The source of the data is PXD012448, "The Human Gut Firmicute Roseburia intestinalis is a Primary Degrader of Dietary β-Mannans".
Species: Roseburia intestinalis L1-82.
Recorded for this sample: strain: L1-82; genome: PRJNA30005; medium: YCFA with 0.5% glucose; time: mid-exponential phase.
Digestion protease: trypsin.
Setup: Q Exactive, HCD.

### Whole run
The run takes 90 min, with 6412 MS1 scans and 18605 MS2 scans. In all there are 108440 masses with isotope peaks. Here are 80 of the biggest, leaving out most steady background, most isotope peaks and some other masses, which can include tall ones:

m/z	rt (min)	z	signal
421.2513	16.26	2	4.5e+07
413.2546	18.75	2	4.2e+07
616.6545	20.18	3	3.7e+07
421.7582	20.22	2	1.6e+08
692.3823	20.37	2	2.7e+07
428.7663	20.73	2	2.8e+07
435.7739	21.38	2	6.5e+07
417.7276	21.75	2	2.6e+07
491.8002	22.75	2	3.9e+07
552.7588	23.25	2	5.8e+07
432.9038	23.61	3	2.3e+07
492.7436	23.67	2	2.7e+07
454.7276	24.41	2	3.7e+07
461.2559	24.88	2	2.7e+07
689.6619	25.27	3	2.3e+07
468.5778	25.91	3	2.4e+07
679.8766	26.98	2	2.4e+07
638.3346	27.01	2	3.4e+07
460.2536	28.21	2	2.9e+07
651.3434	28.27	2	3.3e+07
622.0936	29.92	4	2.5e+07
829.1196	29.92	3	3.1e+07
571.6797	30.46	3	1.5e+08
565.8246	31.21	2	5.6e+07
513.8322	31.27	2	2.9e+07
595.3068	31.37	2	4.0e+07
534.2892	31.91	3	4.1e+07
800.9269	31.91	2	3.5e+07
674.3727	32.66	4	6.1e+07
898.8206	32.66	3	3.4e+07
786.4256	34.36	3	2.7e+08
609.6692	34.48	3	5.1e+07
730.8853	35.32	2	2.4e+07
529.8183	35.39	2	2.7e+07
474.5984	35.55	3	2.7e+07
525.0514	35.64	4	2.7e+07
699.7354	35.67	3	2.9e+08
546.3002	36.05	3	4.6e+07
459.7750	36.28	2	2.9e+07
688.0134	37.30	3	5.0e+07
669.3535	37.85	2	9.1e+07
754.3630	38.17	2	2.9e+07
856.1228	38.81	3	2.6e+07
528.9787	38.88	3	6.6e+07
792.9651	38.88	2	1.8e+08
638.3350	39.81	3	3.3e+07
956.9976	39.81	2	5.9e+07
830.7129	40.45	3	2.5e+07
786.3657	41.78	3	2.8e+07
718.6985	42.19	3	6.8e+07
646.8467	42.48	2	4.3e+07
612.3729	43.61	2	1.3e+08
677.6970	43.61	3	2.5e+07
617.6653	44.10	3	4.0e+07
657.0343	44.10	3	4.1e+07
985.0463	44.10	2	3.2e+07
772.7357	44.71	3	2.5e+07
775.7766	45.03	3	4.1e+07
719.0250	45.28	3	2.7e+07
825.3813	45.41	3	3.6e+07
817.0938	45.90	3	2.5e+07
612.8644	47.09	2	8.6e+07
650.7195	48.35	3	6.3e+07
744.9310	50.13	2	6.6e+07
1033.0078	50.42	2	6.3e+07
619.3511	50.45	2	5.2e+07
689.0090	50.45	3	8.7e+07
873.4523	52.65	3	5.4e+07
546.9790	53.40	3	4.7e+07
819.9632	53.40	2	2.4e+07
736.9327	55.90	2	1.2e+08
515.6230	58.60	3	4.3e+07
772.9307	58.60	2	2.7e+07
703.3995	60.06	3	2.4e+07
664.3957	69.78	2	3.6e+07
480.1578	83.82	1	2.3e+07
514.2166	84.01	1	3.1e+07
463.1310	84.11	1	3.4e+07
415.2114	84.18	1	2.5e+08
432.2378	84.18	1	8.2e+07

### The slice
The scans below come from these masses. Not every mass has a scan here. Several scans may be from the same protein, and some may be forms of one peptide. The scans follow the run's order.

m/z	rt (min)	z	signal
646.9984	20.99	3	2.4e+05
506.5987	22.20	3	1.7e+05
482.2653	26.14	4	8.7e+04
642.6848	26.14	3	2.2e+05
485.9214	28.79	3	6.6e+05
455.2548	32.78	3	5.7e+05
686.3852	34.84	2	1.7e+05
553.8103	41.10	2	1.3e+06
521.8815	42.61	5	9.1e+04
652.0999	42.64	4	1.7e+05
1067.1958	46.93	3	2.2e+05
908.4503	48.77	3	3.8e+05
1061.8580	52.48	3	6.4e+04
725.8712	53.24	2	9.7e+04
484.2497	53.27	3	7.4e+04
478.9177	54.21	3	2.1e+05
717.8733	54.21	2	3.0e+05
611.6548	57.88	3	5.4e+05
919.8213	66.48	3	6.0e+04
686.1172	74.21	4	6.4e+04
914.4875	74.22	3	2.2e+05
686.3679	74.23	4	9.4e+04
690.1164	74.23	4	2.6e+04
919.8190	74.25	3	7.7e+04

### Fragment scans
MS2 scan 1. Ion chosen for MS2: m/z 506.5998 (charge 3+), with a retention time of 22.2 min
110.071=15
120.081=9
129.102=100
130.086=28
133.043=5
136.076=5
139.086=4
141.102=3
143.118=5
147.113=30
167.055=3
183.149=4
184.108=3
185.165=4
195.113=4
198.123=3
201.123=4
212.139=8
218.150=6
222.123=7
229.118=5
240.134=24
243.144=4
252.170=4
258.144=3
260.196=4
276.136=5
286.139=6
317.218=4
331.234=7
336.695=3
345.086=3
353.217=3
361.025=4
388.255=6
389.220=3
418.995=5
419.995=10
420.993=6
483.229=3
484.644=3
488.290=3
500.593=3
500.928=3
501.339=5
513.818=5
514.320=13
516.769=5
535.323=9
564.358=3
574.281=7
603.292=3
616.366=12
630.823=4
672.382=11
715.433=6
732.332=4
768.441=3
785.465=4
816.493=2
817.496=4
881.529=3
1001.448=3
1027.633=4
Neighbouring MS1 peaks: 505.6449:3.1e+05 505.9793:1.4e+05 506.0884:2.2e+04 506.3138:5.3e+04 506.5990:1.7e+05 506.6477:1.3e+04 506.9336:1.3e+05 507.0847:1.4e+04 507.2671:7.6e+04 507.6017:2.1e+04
Identified fragments: 129.102 y1-H2O | 147.113 y1 | 130.086 y1-NH3 | 240.134 b2-H2O | 110.071 immonium H | 672.382 y6 | 120.081 immonium F | 535.323 y5 | 574.281 y10++ | 388.255 y4 | 276.136 internal FAG | 516.769 y9++ | 133.043 immonium C(cam) | 785.465 y7 | 317.218 y3 | 260.196 y2 | 630.823 y11++ | 336.695 y6++ | 353.217 b3-H2O | 500.928 prec-H2O+++ 13C | 500.593 prec-H2O+++ | 258.144 b2 | 483.229 b8-H2O++ | 389.220 internal FAGL | 768.441 y7-NH3
Peptide call: EKIDSC[Carbamidomethyl]IHFAGLK
Estimated confidence: firm

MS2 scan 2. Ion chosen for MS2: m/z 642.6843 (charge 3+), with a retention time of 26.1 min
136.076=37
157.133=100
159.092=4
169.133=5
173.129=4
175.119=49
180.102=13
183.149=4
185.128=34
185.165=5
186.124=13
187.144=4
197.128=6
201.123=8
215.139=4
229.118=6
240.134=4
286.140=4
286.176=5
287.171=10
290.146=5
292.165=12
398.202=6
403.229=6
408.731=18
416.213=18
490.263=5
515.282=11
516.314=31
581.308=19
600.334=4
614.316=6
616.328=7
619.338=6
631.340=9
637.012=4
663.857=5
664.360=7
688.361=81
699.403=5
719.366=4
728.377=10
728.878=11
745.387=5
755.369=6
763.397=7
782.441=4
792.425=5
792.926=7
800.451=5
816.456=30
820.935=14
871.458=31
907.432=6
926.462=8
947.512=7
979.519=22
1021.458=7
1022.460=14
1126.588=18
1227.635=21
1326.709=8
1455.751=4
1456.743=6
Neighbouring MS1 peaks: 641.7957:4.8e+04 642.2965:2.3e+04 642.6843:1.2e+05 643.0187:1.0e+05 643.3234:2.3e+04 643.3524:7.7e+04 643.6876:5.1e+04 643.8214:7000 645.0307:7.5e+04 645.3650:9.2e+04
Identified fragments: 157.133 a2 | 688.361 y6 | 175.119 y1 | 136.076 immonium Y | 185.128 b2 | 516.314 y4 | 871.458 y15++ | 816.456 y7 | 979.519 y8 | 1227.635 y10 | 581.308 y15+++ | 1126.588 y9 | 416.213 internal TGKE | 408.731 y7++ | 820.935 y14++ | 186.124 internal GK | 292.165 internal YK | 728.878 y12++ 13C | 287.171 internal TGK | 728.377 y12++ | 631.340 y5 | 201.123 internal VT | 1326.709 y11 | 664.360 y11++ 13C | 947.512 b9 | 792.926 y13++ 13C | 403.229 y3 | 197.128 internal IT-H2O | 229.118 internal EV | 614.316 y10++ | 1456.743 y12 13C | 490.263 y8++ | 699.403 b7 | 663.857 y11++ | 290.146 y2 | 286.176 b3 | 792.425 y13++ | 800.451 b8 | 600.334 b6 | 286.140 internal GDI | 782.441 b8-H2O | 215.139 internal IT | 1455.751 y12 | 637.012 prec-NH3+++ | 719.366 y12-H2O++ | 173.129 internal VT-CO | 187.144 internal IT-CO
Peptide call: AITGKEVTFYKGDILDR
Estimated confidence: firm

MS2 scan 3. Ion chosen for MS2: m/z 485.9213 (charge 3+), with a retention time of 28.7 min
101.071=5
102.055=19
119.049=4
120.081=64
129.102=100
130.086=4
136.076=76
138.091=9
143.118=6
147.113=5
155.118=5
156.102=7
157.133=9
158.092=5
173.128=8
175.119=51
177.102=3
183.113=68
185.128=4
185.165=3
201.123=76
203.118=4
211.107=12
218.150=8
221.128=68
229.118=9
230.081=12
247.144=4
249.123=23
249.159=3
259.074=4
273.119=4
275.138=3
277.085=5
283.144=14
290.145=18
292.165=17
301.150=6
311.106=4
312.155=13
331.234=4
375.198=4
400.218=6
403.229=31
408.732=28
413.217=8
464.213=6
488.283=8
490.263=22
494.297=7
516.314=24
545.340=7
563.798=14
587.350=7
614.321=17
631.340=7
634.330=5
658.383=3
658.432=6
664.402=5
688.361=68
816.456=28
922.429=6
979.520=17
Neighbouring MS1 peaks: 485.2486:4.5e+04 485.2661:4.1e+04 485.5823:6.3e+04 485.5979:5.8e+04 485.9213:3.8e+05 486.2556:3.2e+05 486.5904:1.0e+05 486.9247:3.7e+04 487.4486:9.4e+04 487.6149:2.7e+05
Compared with scan 2, this peptide measures about 470.29 Da lighter. Recurring here: scan 2's y4, y5, y6, y7, y7++, y8, y8++ and y10++. Moved by the same mass: scan 2's b7 to 229.118 (b2 here).
Identified fragments: 201.123 a2 | 136.076 immonium Y | 221.128 internal TF-CO | 688.361 y6 | 120.081 immonium F | 175.119 y1 | 403.229 y3 | 408.732 y7++ | 816.456 y7 | 516.314 y4 | 249.123 internal TF | 490.263 y8++ | 102.055 a1 | 290.145 y2 | 292.165 internal YK | 979.520 y8 | 614.321 y10++ | 563.798 y9++ | 312.155 b3-H2O | 211.107 b2-H2O | 229.118 b2 | 631.340 y5 | 922.429 b8-H2O | 464.213 internal YKGD | 301.150 internal KGD | 400.218 y7-NH3++ | 158.092 y1-NH3 | 273.119 y2-NH3
Peptide call: EVTFYKGDILDR
Estimated confidence: firm
Probable second peptide in the scan: GHTAPGLYAVLAER, charge 3, m/z 485.60; its peaks: 375.198 y3 | 488.283 y4 | 587.350 y5 | 634.330 b7 | 658.383 y6

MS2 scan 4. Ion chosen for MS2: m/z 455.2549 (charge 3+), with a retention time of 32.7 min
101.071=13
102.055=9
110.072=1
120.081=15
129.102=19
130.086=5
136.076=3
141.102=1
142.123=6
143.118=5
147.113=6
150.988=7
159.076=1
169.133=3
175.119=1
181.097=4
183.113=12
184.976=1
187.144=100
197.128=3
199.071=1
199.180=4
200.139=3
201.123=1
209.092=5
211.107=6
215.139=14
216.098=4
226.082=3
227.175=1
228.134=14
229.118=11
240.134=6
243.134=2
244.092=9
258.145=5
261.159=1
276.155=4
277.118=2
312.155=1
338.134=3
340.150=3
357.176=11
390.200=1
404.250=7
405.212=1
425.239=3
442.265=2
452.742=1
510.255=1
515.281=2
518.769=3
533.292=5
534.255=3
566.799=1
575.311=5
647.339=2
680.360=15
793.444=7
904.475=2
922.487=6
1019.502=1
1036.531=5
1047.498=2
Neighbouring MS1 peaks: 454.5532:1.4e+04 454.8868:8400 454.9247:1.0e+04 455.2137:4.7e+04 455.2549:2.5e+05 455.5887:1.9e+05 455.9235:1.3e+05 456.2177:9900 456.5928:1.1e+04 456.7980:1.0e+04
Identified fragments: 187.144 a2 | 129.102 y1-H2O | 120.081 immonium F | 680.360 y5 | 228.134 internal LN | 215.139 b2 | 357.176 internal LNE | 102.055 immonium E | 244.092 internal NE | 793.444 y6 | 404.250 y3 | 922.487 y7 | 147.113 y1 | 258.145 y2-H2O | 1036.531 y8 | 130.086 y1-NH3 | 575.311 y9++ | 533.292 y4 | 216.098 internal NE-CO | 199.180 internal IL-CO | 276.155 y2 | 200.139 internal LN-CO | 518.769 y8++ | 534.255 internal FEKE | 226.082 internal NE-H2O | 425.239 b4-NH3 | 197.128 b2-H2O | 277.118 internal FE | 904.475 y7-H2O | 515.281 y4-H2O | 442.265 b4 | 243.134 internal EI | 566.799 y9-NH3++ | 405.212 internal FEK | 510.255 y8-NH3++ | 1019.502 y8-NH3 | 227.175 internal IL | 261.159 internal IF | 452.742 y7-H2O++ | 390.200 internal EIF
Peptide call: TILNEIFEKEK
Estimated confidence: firm

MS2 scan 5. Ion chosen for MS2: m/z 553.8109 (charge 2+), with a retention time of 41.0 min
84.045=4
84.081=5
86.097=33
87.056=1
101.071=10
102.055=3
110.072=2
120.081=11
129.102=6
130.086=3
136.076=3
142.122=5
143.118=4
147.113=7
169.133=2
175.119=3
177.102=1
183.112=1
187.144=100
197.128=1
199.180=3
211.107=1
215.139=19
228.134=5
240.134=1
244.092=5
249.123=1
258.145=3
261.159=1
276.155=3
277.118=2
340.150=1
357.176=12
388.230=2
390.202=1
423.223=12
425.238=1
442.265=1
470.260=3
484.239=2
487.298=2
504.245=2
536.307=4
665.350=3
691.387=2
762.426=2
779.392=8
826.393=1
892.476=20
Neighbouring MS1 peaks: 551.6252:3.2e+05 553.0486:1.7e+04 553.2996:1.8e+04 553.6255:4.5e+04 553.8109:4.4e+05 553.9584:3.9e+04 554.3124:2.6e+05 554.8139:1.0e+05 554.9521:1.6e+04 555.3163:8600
Relative to scan 4, the neutral mass is about 257.14 Da lighter. Shared peaks include scan 4's b2, b4, y1 and y2. Shifted by that mass, divided by the ion's charge: that scan's y5 to 423.223 (y3 here), y6 to 536.307 (y4 here), y7 to 665.350 (y5 here), y8 to 779.392 (y6 here), y8++ to 390.202 (y6++ here).
Identified fragments: 187.144 a2 | 86.097 immonium L/I | 892.476 y7 | 215.139 b2 | 357.176 internal LNE | 423.223 y3 | 120.081 immonium F | 779.392 y6 | 147.113 y1 | 129.102 y1-H2O | 244.092 internal NE | 84.081 immonium K-NH3 | 228.134 internal LN | 84.045 immonium E-H2O | 536.307 y4 | 276.155 y2 | 102.055 immonium E | 130.086 y1-NH3 | 258.145 y2-H2O | 665.350 y5 | 470.260 internal ILNE | 277.118 internal FE | 504.245 internal NEIF | 261.159 internal IF | 197.128 b2-H2O | 87.056 immonium N | 390.202 y6++ | 425.238 b4-NH3 | 249.123 internal FE-CO | 442.265 b4
Peptide call: TILNEIFEK
Estimated confidence: firm

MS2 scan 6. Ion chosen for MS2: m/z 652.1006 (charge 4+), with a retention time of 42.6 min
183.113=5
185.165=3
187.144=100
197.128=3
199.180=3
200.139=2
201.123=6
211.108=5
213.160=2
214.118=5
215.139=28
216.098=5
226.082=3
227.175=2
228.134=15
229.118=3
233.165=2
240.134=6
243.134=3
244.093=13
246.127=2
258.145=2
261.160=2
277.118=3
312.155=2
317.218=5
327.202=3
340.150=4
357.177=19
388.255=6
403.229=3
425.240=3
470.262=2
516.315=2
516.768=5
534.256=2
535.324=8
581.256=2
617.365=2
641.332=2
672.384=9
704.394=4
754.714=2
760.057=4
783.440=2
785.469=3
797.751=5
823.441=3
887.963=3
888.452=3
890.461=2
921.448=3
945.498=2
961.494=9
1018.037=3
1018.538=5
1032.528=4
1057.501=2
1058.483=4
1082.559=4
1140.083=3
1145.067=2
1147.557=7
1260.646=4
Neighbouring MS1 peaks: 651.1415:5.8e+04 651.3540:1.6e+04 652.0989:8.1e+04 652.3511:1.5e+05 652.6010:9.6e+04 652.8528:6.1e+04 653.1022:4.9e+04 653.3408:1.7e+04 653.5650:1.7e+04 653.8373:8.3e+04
Relative to scan 1, this peptide measures about 1087.60 Da heavier. Shared peaks include scan 1's y3, y4, y5, y6, y7 and y9++.
Identified fragments: 187.144 a2 | 215.139 b2 | 357.177 internal LNE | 228.134 internal LN | 244.093 internal NE | 961.494 y16++ | 672.384 y6 | 535.324 y5 | 1147.557 y10 | 201.123 internal ID-CO | 388.255 y4 | 240.134 internal EK-H2O | 1018.538 y17++ 13C | 797.751 y20+++ | 516.768 y9++ | 317.218 y3 | 216.098 internal NE-CO | 1082.559 y18++ | 1032.528 y9 | 760.057 y19+++ | 1260.646 y11 | 199.180 internal IL-CO | 226.082 internal NE-H2O | 197.128 b2-H2O | 1018.037 y17++ | 823.441 y14++ | 277.118 internal FE | 229.118 internal ID | 887.963 y15++ | 243.134 internal EI | 425.240 b4-NH3 | 785.469 y7 | 233.165 internal IF-CO | 470.262 internal ILNE | 200.139 internal LN-CO | 227.175 internal IL | 534.256 internal FEKE | 945.498 y8 | 261.160 internal IF | 641.332 y16+++ | 258.145 internal EK
Peptide call: TILNEIFEKEKIDSC[Carbamidomethyl]IHFAGLK
Estimated confidence: firm

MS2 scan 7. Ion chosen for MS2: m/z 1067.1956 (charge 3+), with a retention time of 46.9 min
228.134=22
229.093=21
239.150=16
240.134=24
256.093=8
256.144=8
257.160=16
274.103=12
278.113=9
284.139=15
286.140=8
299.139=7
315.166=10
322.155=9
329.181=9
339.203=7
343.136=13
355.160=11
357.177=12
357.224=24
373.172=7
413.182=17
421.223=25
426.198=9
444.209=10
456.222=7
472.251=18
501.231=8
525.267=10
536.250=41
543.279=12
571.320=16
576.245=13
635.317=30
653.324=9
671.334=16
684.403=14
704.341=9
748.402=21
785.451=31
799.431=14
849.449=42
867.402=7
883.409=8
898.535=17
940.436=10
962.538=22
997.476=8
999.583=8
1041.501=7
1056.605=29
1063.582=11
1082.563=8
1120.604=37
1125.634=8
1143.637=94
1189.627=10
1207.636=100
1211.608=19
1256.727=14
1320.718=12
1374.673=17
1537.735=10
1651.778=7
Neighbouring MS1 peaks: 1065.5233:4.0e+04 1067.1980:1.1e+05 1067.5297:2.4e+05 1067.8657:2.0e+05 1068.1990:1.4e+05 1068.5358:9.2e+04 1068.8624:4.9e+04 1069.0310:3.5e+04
Identified fragments: 1207.636 y11 | 1143.637 y11-CH4SO | 849.449 y7 | 536.250 y4 | 1120.604 y10 | 785.451 y7-CH4SO | 635.317 y5 | 1056.605 y10-CH4SO | 421.223 y3 | 357.224 y3-CH4SO | 962.538 y8 | 228.134 b3 | 748.402 y6 | 229.093 internal NN | 1211.608 b11 | 472.251 y4-CH4SO | 413.182 internal PWE | 1374.673 b12 | 898.535 y8-CH4SO | 671.334 b7 | 571.320 y5-CH4SO | 257.160 internal QK | 284.139 internal PW | 1256.727 y12-CH4SO | 684.403 y6-CH4SO | 799.431 b8 | 343.136 internal NNN | 576.245 internal PWEY | 357.177 b4 | 543.279 b6 | 1320.718 y12 | 274.103 internal GES | 1063.582 y9 | 315.166 internal SVQ | 1537.735 b13 | 444.209 b5 | 1189.627 y11-H2O | 525.267 b6-H2O | 940.436 b16++ | 426.198 b5-H2O | 322.155 y2 | 329.181 a4 | 653.324 b7-H2O | 278.113 internal YN | 999.583 y9-CH4SO | 286.140 internal VGE | 1082.563 b10 | 256.093 internal GES-H2O | 883.409 b15++ | 256.144 internal PW-CO | 456.222 internal NNNI | 1651.778 b14 | 373.172 internal VGES
Peptide call: AVGESVQKPWEYYNNNISGTLTLVDVM[Oxidation]R
Estimated confidence: firm

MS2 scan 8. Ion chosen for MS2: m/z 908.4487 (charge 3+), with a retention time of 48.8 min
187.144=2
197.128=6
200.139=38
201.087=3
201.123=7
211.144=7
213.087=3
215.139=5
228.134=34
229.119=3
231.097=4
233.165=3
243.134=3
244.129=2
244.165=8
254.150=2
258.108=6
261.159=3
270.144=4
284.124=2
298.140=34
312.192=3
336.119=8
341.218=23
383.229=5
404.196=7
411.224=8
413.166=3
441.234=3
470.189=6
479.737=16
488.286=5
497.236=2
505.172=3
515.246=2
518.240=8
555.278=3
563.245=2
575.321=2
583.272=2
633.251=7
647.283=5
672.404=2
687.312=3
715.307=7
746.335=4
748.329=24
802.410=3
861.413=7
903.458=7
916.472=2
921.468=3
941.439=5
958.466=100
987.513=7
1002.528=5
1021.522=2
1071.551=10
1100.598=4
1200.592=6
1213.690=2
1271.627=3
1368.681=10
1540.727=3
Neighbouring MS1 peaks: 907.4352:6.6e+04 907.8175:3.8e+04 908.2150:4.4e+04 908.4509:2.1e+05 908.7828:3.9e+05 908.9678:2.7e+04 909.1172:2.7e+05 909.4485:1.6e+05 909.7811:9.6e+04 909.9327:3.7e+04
Identified fragments: 958.466 y8 | 200.139 a2 | 228.134 b2 | 298.140 internal PAE | 748.329 y6 | 341.218 b3 | 479.737 y8++ | 1071.551 y9 | 1368.681 y12 | 336.119 internal YGD | 244.165 y2 | 518.240 y4 | 411.224 internal PAEI | 211.144 internal IP | 903.458 b9-H2O | 715.307 internal PITENC[Carbamidomethyl] | 404.196 y3 | 201.123 internal TV | 861.413 y7 | 1200.592 y10 | 197.128 internal IT-H2O | 647.283 y5 | 1002.528 b10-H2O | 941.439 y8-NH3 | 488.286 b4 | 215.139 internal IT | 231.097 internal TE | 802.410 b8-H2O | 1540.727 y14 | 213.087 internal DP | 1271.627 y11 | 921.468 b9 | 233.165 internal IF-CO | 261.159 internal IF | 312.192 internal PIT | 201.087 internal AE | 413.166 internal DPAE | 555.278 internal PITEN | 441.234 internal PITE | 505.172 internal TENC[Carbamidomethyl] | 243.134 internal EI | 284.124 internal DPA | 575.321 b5 | 187.144 internal IT-CO
Peptide call: NIIFSSSATVYGDPAEIPITENC[Carbamidomethyl]PK
Estimated confidence: firm

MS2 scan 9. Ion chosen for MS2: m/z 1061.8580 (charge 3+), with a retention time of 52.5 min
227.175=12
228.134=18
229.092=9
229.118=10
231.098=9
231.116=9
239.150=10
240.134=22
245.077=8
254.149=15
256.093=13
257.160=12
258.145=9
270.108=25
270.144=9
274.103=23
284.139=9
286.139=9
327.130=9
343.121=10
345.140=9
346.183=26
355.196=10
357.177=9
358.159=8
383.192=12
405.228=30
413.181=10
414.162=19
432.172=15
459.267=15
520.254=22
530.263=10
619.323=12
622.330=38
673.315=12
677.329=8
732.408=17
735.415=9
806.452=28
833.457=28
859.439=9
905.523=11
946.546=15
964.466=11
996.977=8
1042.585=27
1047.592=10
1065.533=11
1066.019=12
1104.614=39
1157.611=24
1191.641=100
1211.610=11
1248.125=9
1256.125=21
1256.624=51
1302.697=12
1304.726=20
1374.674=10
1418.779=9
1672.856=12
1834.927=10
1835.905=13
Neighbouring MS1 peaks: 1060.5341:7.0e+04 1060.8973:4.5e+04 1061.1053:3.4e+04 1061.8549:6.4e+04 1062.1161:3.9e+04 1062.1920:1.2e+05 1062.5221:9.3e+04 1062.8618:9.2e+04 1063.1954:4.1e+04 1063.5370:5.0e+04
Compared with scan 7, this peptide measures about 16.01 Da lighter. Shared peaks include that scan's b3, b4, b11 and b12. Moved by the same mass: scan 7's y8 to 946.546, y9 to 1047.592, y10 to 1104.614, y11 to 1191.641, y12 to 1304.726.
Identified fragments: 1191.641 y11 | 1104.614 y10 | 405.228 y3 | 833.457 y7 | 274.103 internal GES | 520.254 y4 | 240.134 internal ISG-H2O | 1304.726 y12 | 228.134 b3 | 732.408 y6 | 946.546 y8 | 256.093 internal GES-H2O | 619.323 y5 | 1065.533 b10-NH3 | 1211.610 b11 | 1374.674 b12 | 1047.592 y9 | 413.181 internal PWE | 258.145 internal ISG | 1418.779 y13 | 286.139 internal VGE | 357.177 b4 | 1248.125 y21-H2O++ | 996.977 b17++
Peptide call: AVGESVQKPWEYYNNNISGTLTLVDVMR
Estimated confidence: good

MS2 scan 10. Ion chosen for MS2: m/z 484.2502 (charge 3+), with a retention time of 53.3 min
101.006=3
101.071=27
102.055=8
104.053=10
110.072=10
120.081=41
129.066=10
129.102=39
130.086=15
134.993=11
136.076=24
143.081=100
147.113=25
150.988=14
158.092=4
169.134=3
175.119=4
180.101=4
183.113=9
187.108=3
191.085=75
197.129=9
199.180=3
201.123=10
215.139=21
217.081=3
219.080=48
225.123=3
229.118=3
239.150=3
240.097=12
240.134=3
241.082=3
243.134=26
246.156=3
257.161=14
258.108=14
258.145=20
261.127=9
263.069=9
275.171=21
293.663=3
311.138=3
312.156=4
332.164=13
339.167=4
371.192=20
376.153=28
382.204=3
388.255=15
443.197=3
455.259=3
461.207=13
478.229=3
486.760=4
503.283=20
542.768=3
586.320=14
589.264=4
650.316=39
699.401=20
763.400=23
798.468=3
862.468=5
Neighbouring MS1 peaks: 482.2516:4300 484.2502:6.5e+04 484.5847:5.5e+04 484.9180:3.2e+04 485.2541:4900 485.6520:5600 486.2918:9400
Identified fragments: 191.085 a2 | 219.080 b2 | 650.316 y5 | 129.102 y1-H2O | 376.153 internal LM[Oxidation]D | 101.071 immonium Q | 147.113 y1 | 763.400 y6 | 275.171 y2 | 503.283 y4 | 371.192 internal LEQ | 699.401 y6-CH4SO | 258.145 y2-NH3 | 130.086 y1-NH3 | 388.255 y3 | 257.161 y2-H2O | 586.320 y5-CH4SO | 332.164 b3 | 461.207 b4 | 104.053 immonium M | 102.055 immonium E | 862.468 y7 | 486.760 y8-H2O++ | 589.264 b5 | 798.468 y7-CH4SO | 382.204 y6++ | 443.197 b4-H2O
Peptide call: SMLEQVLM[Oxidation]DIQK
Estimated confidence: firm

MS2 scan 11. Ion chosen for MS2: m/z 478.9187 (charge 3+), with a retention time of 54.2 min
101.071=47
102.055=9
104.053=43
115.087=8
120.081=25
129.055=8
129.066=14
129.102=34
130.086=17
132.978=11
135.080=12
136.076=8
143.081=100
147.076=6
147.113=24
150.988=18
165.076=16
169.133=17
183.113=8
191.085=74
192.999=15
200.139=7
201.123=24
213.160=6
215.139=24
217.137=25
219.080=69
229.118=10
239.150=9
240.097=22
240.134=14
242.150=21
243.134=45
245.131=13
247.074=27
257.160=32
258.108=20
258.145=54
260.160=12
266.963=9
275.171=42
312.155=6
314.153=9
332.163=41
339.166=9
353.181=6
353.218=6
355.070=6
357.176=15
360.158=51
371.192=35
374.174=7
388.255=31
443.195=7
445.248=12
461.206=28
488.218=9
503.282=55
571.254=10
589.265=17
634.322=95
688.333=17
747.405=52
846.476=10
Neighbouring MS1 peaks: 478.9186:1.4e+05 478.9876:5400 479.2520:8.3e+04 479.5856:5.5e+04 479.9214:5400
Against scan 10, this peptide measures about 15.99 Da lighter. Recurring here: scan 10's b2, b3, b4, b5, y1, y2, y3 and y4. Shifted by that mass: scan 10's y5 to 634.322, y6 to 747.405, y7 to 846.476.
Identified fragments: 634.322 y5 | 191.085 a2 | 219.080 b2 | 503.282 y4 | 258.145 y2-NH3 | 747.405 y6 | 360.158 internal LMD | 101.071 immonium Q | 243.134 internal LE | 104.053 immonium M | 275.171 y2 | 332.163 b3 | 371.192 internal LEQ | 129.102 y1-H2O | 257.160 y2-H2O | 388.255 y3 | 461.206 b4 | 247.074 internal MD | 217.137 internal ML-CO | 215.139 internal LE-CO | 147.113 y1 | 201.123 internal DI-CO | 240.097 internal EQ-H2O | 242.150 internal IQ | 258.108 internal EQ | 130.086 y1-NH3 | 688.333 b6 | 589.265 b5 | 357.176 internal EQV | 245.131 internal ML | 229.118 internal DI | 571.254 b5-H2O | 846.476 y7 | 314.153 b3-H2O | 102.055 immonium E | 339.166 internal EQV-H2O | 488.218 internal MDIQ | 374.174 internal MLE | 443.195 b4-H2O | 213.160 internal VL | 353.181 internal LEQ-H2O
Peptide call: SMLEQVLMDIQK
Estimated confidence: firm

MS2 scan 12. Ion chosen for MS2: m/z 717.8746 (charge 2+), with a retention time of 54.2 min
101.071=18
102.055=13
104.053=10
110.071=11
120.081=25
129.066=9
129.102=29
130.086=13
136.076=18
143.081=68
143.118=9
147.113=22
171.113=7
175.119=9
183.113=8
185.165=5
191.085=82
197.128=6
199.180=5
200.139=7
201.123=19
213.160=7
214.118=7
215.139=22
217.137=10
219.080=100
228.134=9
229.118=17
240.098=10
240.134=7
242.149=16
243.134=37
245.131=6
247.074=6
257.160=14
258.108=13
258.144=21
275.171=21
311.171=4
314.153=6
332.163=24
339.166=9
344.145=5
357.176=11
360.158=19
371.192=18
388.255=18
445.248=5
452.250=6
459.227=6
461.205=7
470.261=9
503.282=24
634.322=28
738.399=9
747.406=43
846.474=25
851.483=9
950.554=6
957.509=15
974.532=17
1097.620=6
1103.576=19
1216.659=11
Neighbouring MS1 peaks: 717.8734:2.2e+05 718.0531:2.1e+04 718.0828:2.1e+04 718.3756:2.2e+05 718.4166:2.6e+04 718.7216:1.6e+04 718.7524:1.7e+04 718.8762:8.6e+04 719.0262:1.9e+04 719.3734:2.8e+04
The same neutral mass as scan 11, at another charge and at about the same time. The peaks in common include that scan's b4, y1, y2, y3, y4, y5, y6 and y7.
Identified fragments: 219.080 b2 | 191.085 a2 | 747.406 y6 | 243.134 internal LE | 129.102 y1-H2O | 634.322 y5 | 846.474 y7 | 332.163 b3 | 503.282 y4 | 147.113 y1 | 215.139 internal LE-CO | 258.144 y2-NH3 | 275.171 y2 | 360.158 internal LMD | 1103.576 y9 | 201.123 internal DI-CO | 388.255 y3 | 101.071 immonium Q | 229.118 internal DI | 974.532 y8 | 957.509 y8-NH3 | 257.160 y2-H2O | 258.108 internal EQ | 102.055 immonium E | 130.086 y1-NH3 | 1216.659 y10 | 357.176 internal EQV | 217.137 internal ML-CO | 240.098 internal EQ-H2O | 104.053 immonium M | 339.166 internal EQV-H2O | 228.134 internal QV | 213.160 internal VL | 200.139 internal QV-CO | 461.205 b4 | 459.227 internal VLMD | 314.153 b3-H2O | 245.131 internal ML | 247.074 internal MD | 185.165 internal VL-CO
Peptide call: SMLEQVLMDIQK
Estimated confidence: firm
Probable second peptide in the scan: AGLEVEDIDLFVLHQANLR, charge 3, m/z 718.05; its peaks: 129.066 b2 | 175.119 y1 | 242.149 b3 | 371.192 b4 | 470.261 b5 | 738.399 y6 | 851.483 y7 | 950.554 y8 | 1097.620 y9

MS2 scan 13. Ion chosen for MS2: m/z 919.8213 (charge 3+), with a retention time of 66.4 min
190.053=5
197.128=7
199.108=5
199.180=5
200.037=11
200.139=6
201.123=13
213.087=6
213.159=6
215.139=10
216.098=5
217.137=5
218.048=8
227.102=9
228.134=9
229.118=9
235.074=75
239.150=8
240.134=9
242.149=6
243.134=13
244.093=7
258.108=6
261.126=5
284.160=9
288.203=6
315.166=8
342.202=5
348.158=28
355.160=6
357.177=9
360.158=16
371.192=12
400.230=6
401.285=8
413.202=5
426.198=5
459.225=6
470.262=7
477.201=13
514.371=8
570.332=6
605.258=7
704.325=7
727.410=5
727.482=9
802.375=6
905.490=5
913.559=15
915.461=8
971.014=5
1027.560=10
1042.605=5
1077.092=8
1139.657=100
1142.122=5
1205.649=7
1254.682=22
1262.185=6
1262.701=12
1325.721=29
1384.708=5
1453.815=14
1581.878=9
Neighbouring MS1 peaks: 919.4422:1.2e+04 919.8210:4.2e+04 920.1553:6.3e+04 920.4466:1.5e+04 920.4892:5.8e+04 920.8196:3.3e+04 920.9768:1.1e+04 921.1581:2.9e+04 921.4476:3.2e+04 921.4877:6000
Identified fragments: 1139.657 y9 | 235.074 b2 | 1325.721 y11 | 348.158 b3 | 1254.682 y10 | 360.158 internal LMD | 913.559 y7 | 1453.815 y12 | 243.134 internal LE | 477.201 b4 | 201.123 internal DI-CO | 371.192 internal LEQ | 215.139 internal LE-CO | 1027.560 y17++ | 357.177 internal EQV | 229.118 internal DI | 228.134 internal QV | 227.102 internal PE | 727.482 y6 | 284.160 b3-CH4SO | 1581.878 y13 | 514.371 y4 | 1077.092 y18++ | 315.166 internal KAD | 401.285 y3 | 470.262 internal LEQV | 605.258 b5 | 704.325 b6 | 1205.649 y20++ | 213.159 internal VL | 242.149 internal IQ | 1262.185 y21++ | 200.139 internal KA | 258.108 internal EQ | 459.225 internal VLMD | 288.203 y2 | 213.087 internal DP | 570.332 y9++ | 199.108 internal PE-CO | 971.014 y16++ | 413.202 b4-CH4SO | 727.410 y12++ | 905.490 y15++ | 261.126 internal M[Oxidation]L | 1042.605 y8
Peptide call: SM[Oxidation]LEQVLMDIQKADPEWNVILLR
Estimated confidence: firm

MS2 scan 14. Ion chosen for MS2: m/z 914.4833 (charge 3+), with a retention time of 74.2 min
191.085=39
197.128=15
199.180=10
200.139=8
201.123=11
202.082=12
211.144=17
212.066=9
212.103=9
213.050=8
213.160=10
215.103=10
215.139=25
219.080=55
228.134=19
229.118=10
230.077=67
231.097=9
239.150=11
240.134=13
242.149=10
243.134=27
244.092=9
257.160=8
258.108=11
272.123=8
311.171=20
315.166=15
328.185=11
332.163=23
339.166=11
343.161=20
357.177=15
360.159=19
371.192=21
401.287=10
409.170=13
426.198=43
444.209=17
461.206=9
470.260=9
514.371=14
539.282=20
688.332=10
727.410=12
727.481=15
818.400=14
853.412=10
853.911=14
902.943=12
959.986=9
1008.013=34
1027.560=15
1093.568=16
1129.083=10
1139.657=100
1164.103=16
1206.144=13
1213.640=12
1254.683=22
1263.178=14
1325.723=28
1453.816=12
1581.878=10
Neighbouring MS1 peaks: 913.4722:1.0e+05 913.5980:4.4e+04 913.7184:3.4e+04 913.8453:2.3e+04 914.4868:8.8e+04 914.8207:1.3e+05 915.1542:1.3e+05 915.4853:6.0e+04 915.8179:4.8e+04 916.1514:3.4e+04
Against scan 13, this peptide measures about 16.01 Da lighter. The peaks in common include scan 13's y6, y9, y10, y11, y12, y12++, y13 and y17++.
Identified fragments: 1139.657 y9 | 219.080 b2 | 191.085 a2 | 1325.723 y11 | 332.163 b3 | 1254.683 y10 | 371.192 internal LEQ | 360.159 internal LMD | 1027.560 y17++ | 727.481 y6 | 315.166 internal KAD | 357.177 internal EQV | 514.371 y4 | 1453.816 y12 | 727.410 y12++ | 339.166 internal EQV-H2O | 688.332 b6 | 401.287 y3 | 1581.878 y13 | 461.206 b4 | 470.260 internal LEQV
Peptide call: SMLEQVLMDIQKADPEWNVILLR
Estimated confidence: firm

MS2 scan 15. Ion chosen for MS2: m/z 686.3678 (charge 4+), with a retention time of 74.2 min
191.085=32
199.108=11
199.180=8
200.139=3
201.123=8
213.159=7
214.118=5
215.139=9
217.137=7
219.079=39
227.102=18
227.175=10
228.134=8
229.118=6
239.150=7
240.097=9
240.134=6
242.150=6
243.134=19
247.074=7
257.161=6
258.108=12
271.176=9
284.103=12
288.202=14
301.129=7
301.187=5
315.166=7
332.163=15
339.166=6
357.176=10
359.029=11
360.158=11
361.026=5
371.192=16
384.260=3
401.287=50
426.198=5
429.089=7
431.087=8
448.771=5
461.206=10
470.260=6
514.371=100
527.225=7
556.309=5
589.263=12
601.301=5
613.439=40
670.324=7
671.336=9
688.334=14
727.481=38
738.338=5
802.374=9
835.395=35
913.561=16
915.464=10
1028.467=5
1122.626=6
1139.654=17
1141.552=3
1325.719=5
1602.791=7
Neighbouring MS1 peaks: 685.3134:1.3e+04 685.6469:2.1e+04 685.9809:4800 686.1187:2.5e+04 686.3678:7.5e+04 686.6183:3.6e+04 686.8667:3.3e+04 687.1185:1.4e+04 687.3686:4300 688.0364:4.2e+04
Identified fragments: 514.371 y4 | 401.287 y3 | 613.439 y5 | 219.079 b2 | 727.481 y6 | 191.085 a2 | 243.134 internal LE | 227.102 internal PE | 1139.654 y9 | 371.192 internal LEQ | 913.561 y7 | 332.163 b3 | 288.202 y2 | 688.334 b6 | 589.263 b5 | 258.108 internal EQ | 360.158 internal LMD | 199.108 internal PE-CO | 227.175 internal IL | 461.206 b4 | 357.176 internal EQV | 215.139 internal LE-CO | 240.097 internal EQ-H2O | 271.176 y2-NH3 | 228.134 internal QV | 201.123 internal DI-CO | 199.180 internal IL-CO | 670.324 b6-H2O | 527.225 internal PEWN | 213.159 internal VL | 315.166 internal KAD | 247.074 internal MD | 301.129 internal WN | 1602.791 b14 | 242.150 internal IQ | 339.166 internal EQV-H2O | 470.260 internal LEQV | 257.161 internal QK | 1122.626 y9-NH3 | 229.118 internal DI | 448.771 y7-NH3++ | 214.118 internal NV | 1325.719 y11 | 384.260 y3-NH3 | 200.139 internal KA
Peptide call: SMLEQVLMDIQKADPEWNVILLR via the M+1 peak
Estimated confidence: firm

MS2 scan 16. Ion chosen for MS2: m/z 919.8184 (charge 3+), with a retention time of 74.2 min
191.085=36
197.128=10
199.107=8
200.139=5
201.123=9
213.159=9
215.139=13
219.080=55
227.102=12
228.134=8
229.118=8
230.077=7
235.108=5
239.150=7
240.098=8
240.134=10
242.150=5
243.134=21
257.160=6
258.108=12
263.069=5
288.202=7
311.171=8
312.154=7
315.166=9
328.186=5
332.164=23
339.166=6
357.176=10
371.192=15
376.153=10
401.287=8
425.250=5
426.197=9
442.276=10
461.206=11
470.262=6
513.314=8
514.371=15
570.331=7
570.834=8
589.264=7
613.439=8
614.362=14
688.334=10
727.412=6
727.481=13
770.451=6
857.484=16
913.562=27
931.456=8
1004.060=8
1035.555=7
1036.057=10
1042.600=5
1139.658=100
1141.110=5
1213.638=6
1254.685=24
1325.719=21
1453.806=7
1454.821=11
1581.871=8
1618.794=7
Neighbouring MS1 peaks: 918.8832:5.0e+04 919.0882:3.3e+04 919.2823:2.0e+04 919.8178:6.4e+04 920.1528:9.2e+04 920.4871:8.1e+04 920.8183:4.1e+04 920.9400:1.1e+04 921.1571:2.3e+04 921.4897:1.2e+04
The same precursor as scan 13, but 8 min later. A modification may sit on another residue here, which would move the fragments between the two sites. Recurring here: that scan's y8, y9, y9++, y10, y11, y12, y12++ and y13.
Identified fragments: 1139.658 y9 | 219.080 b2 | 191.085 a2 | 913.562 y7 | 1254.685 y10 | 332.164 b3 | 243.134 internal LE | 1325.719 y11 | 514.371 y4 | 371.192 internal LEQ | 727.481 y6 | 215.139 internal LE-CO | 227.102 internal PE | 258.108 internal EQ | 461.206 b4 | 1454.821 y12 13C | 357.176 internal EQV | 1036.057 y17++ 13C | 688.334 b6 | 376.153 internal LM[Oxidation]D | 315.166 internal KAD | 213.159 internal VL | 201.123 internal DI-CO | 228.134 internal QV | 229.118 internal DI | 401.287 y3 | 570.834 y9++ 13C | 613.439 y5 | 199.107 internal PE-CO | 240.098 internal EQ-H2O | 1581.871 y13 | 288.202 y2 | 1453.806 y12 | 1618.794 b14 | 570.331 y9++ | 1035.555 y17++ | 589.264 b5 | 257.160 internal QK | 1213.638 y20++ | 727.412 y12++ | 470.262 internal LEQV | 339.166 internal EQV-H2O | 200.139 internal KA | 242.150 internal IQ | 1042.600 y8 | 263.069 internal M[Oxidation]D
Peptide call: SMLEQVLM[Oxidation]DIQKADPEWNVILLR
Estimated confidence: firm

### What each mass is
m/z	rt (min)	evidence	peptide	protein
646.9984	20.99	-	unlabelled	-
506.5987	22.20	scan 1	EKIDSC[Carbamidomethyl]IHFAGLK	galE
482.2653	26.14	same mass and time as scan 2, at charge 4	AITGKEVTFYKGDILDR	galE
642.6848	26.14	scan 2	AITGKEVTFYKGDILDR	galE
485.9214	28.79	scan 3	EVTFYKGDILDR	galE
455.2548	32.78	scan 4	TILNEIFEKEK	galE
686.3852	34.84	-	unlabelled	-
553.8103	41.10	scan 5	TILNEIFEK	galE
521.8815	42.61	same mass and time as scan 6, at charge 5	TILNEIFEKEKIDSC[Carbamidomethyl]IHFAGLK	galE
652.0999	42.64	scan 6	TILNEIFEKEKIDSC[Carbamidomethyl]IHFAGLK	galE
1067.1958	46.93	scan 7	AVGESVQKPWEYYNNNISGTLTLVDVM[Oxidation]R	galE
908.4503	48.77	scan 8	NIIFSSSATVYGDPAEIPITENC[Carbamidomethyl]PK	galE
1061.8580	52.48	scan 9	AVGESVQKPWEYYNNNISGTLTLVDVMR	galE
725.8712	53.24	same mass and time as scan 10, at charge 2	SMLEQVLM[Oxidation]DIQK	galE
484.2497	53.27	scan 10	SMLEQVLM[Oxidation]DIQK	galE
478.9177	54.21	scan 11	SMLEQVLMDIQK	galE
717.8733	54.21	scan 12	SMLEQVLMDIQK	galE
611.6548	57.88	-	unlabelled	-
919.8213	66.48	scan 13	SM[Oxidation]LEQVLMDIQKADPEWNVILLR	galE
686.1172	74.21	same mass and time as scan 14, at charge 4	SMLEQVLMDIQKADPEWNVILLR	galE
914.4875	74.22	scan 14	SMLEQVLMDIQKADPEWNVILLR	galE
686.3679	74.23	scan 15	SMLEQVLMDIQKADPEWNVILLR via the M+1 peak	galE
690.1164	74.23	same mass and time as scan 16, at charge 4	SMLEQVLM[Oxidation]DIQKADPEWNVILLR	galE
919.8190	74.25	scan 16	SMLEQVLM[Oxidation]DIQKADPEWNVILLR	galE

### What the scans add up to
- Scans 1, 2, 3, 4, 5, 6, 7, 8, 9, 10, 11, 12, 13, 14, 15 and 16: 10 peptides of UDP-glucose 4-epimerase (galE, C7GG02). These scans cover residues 61-127, 133-157 and 169-191 of its 353 residues.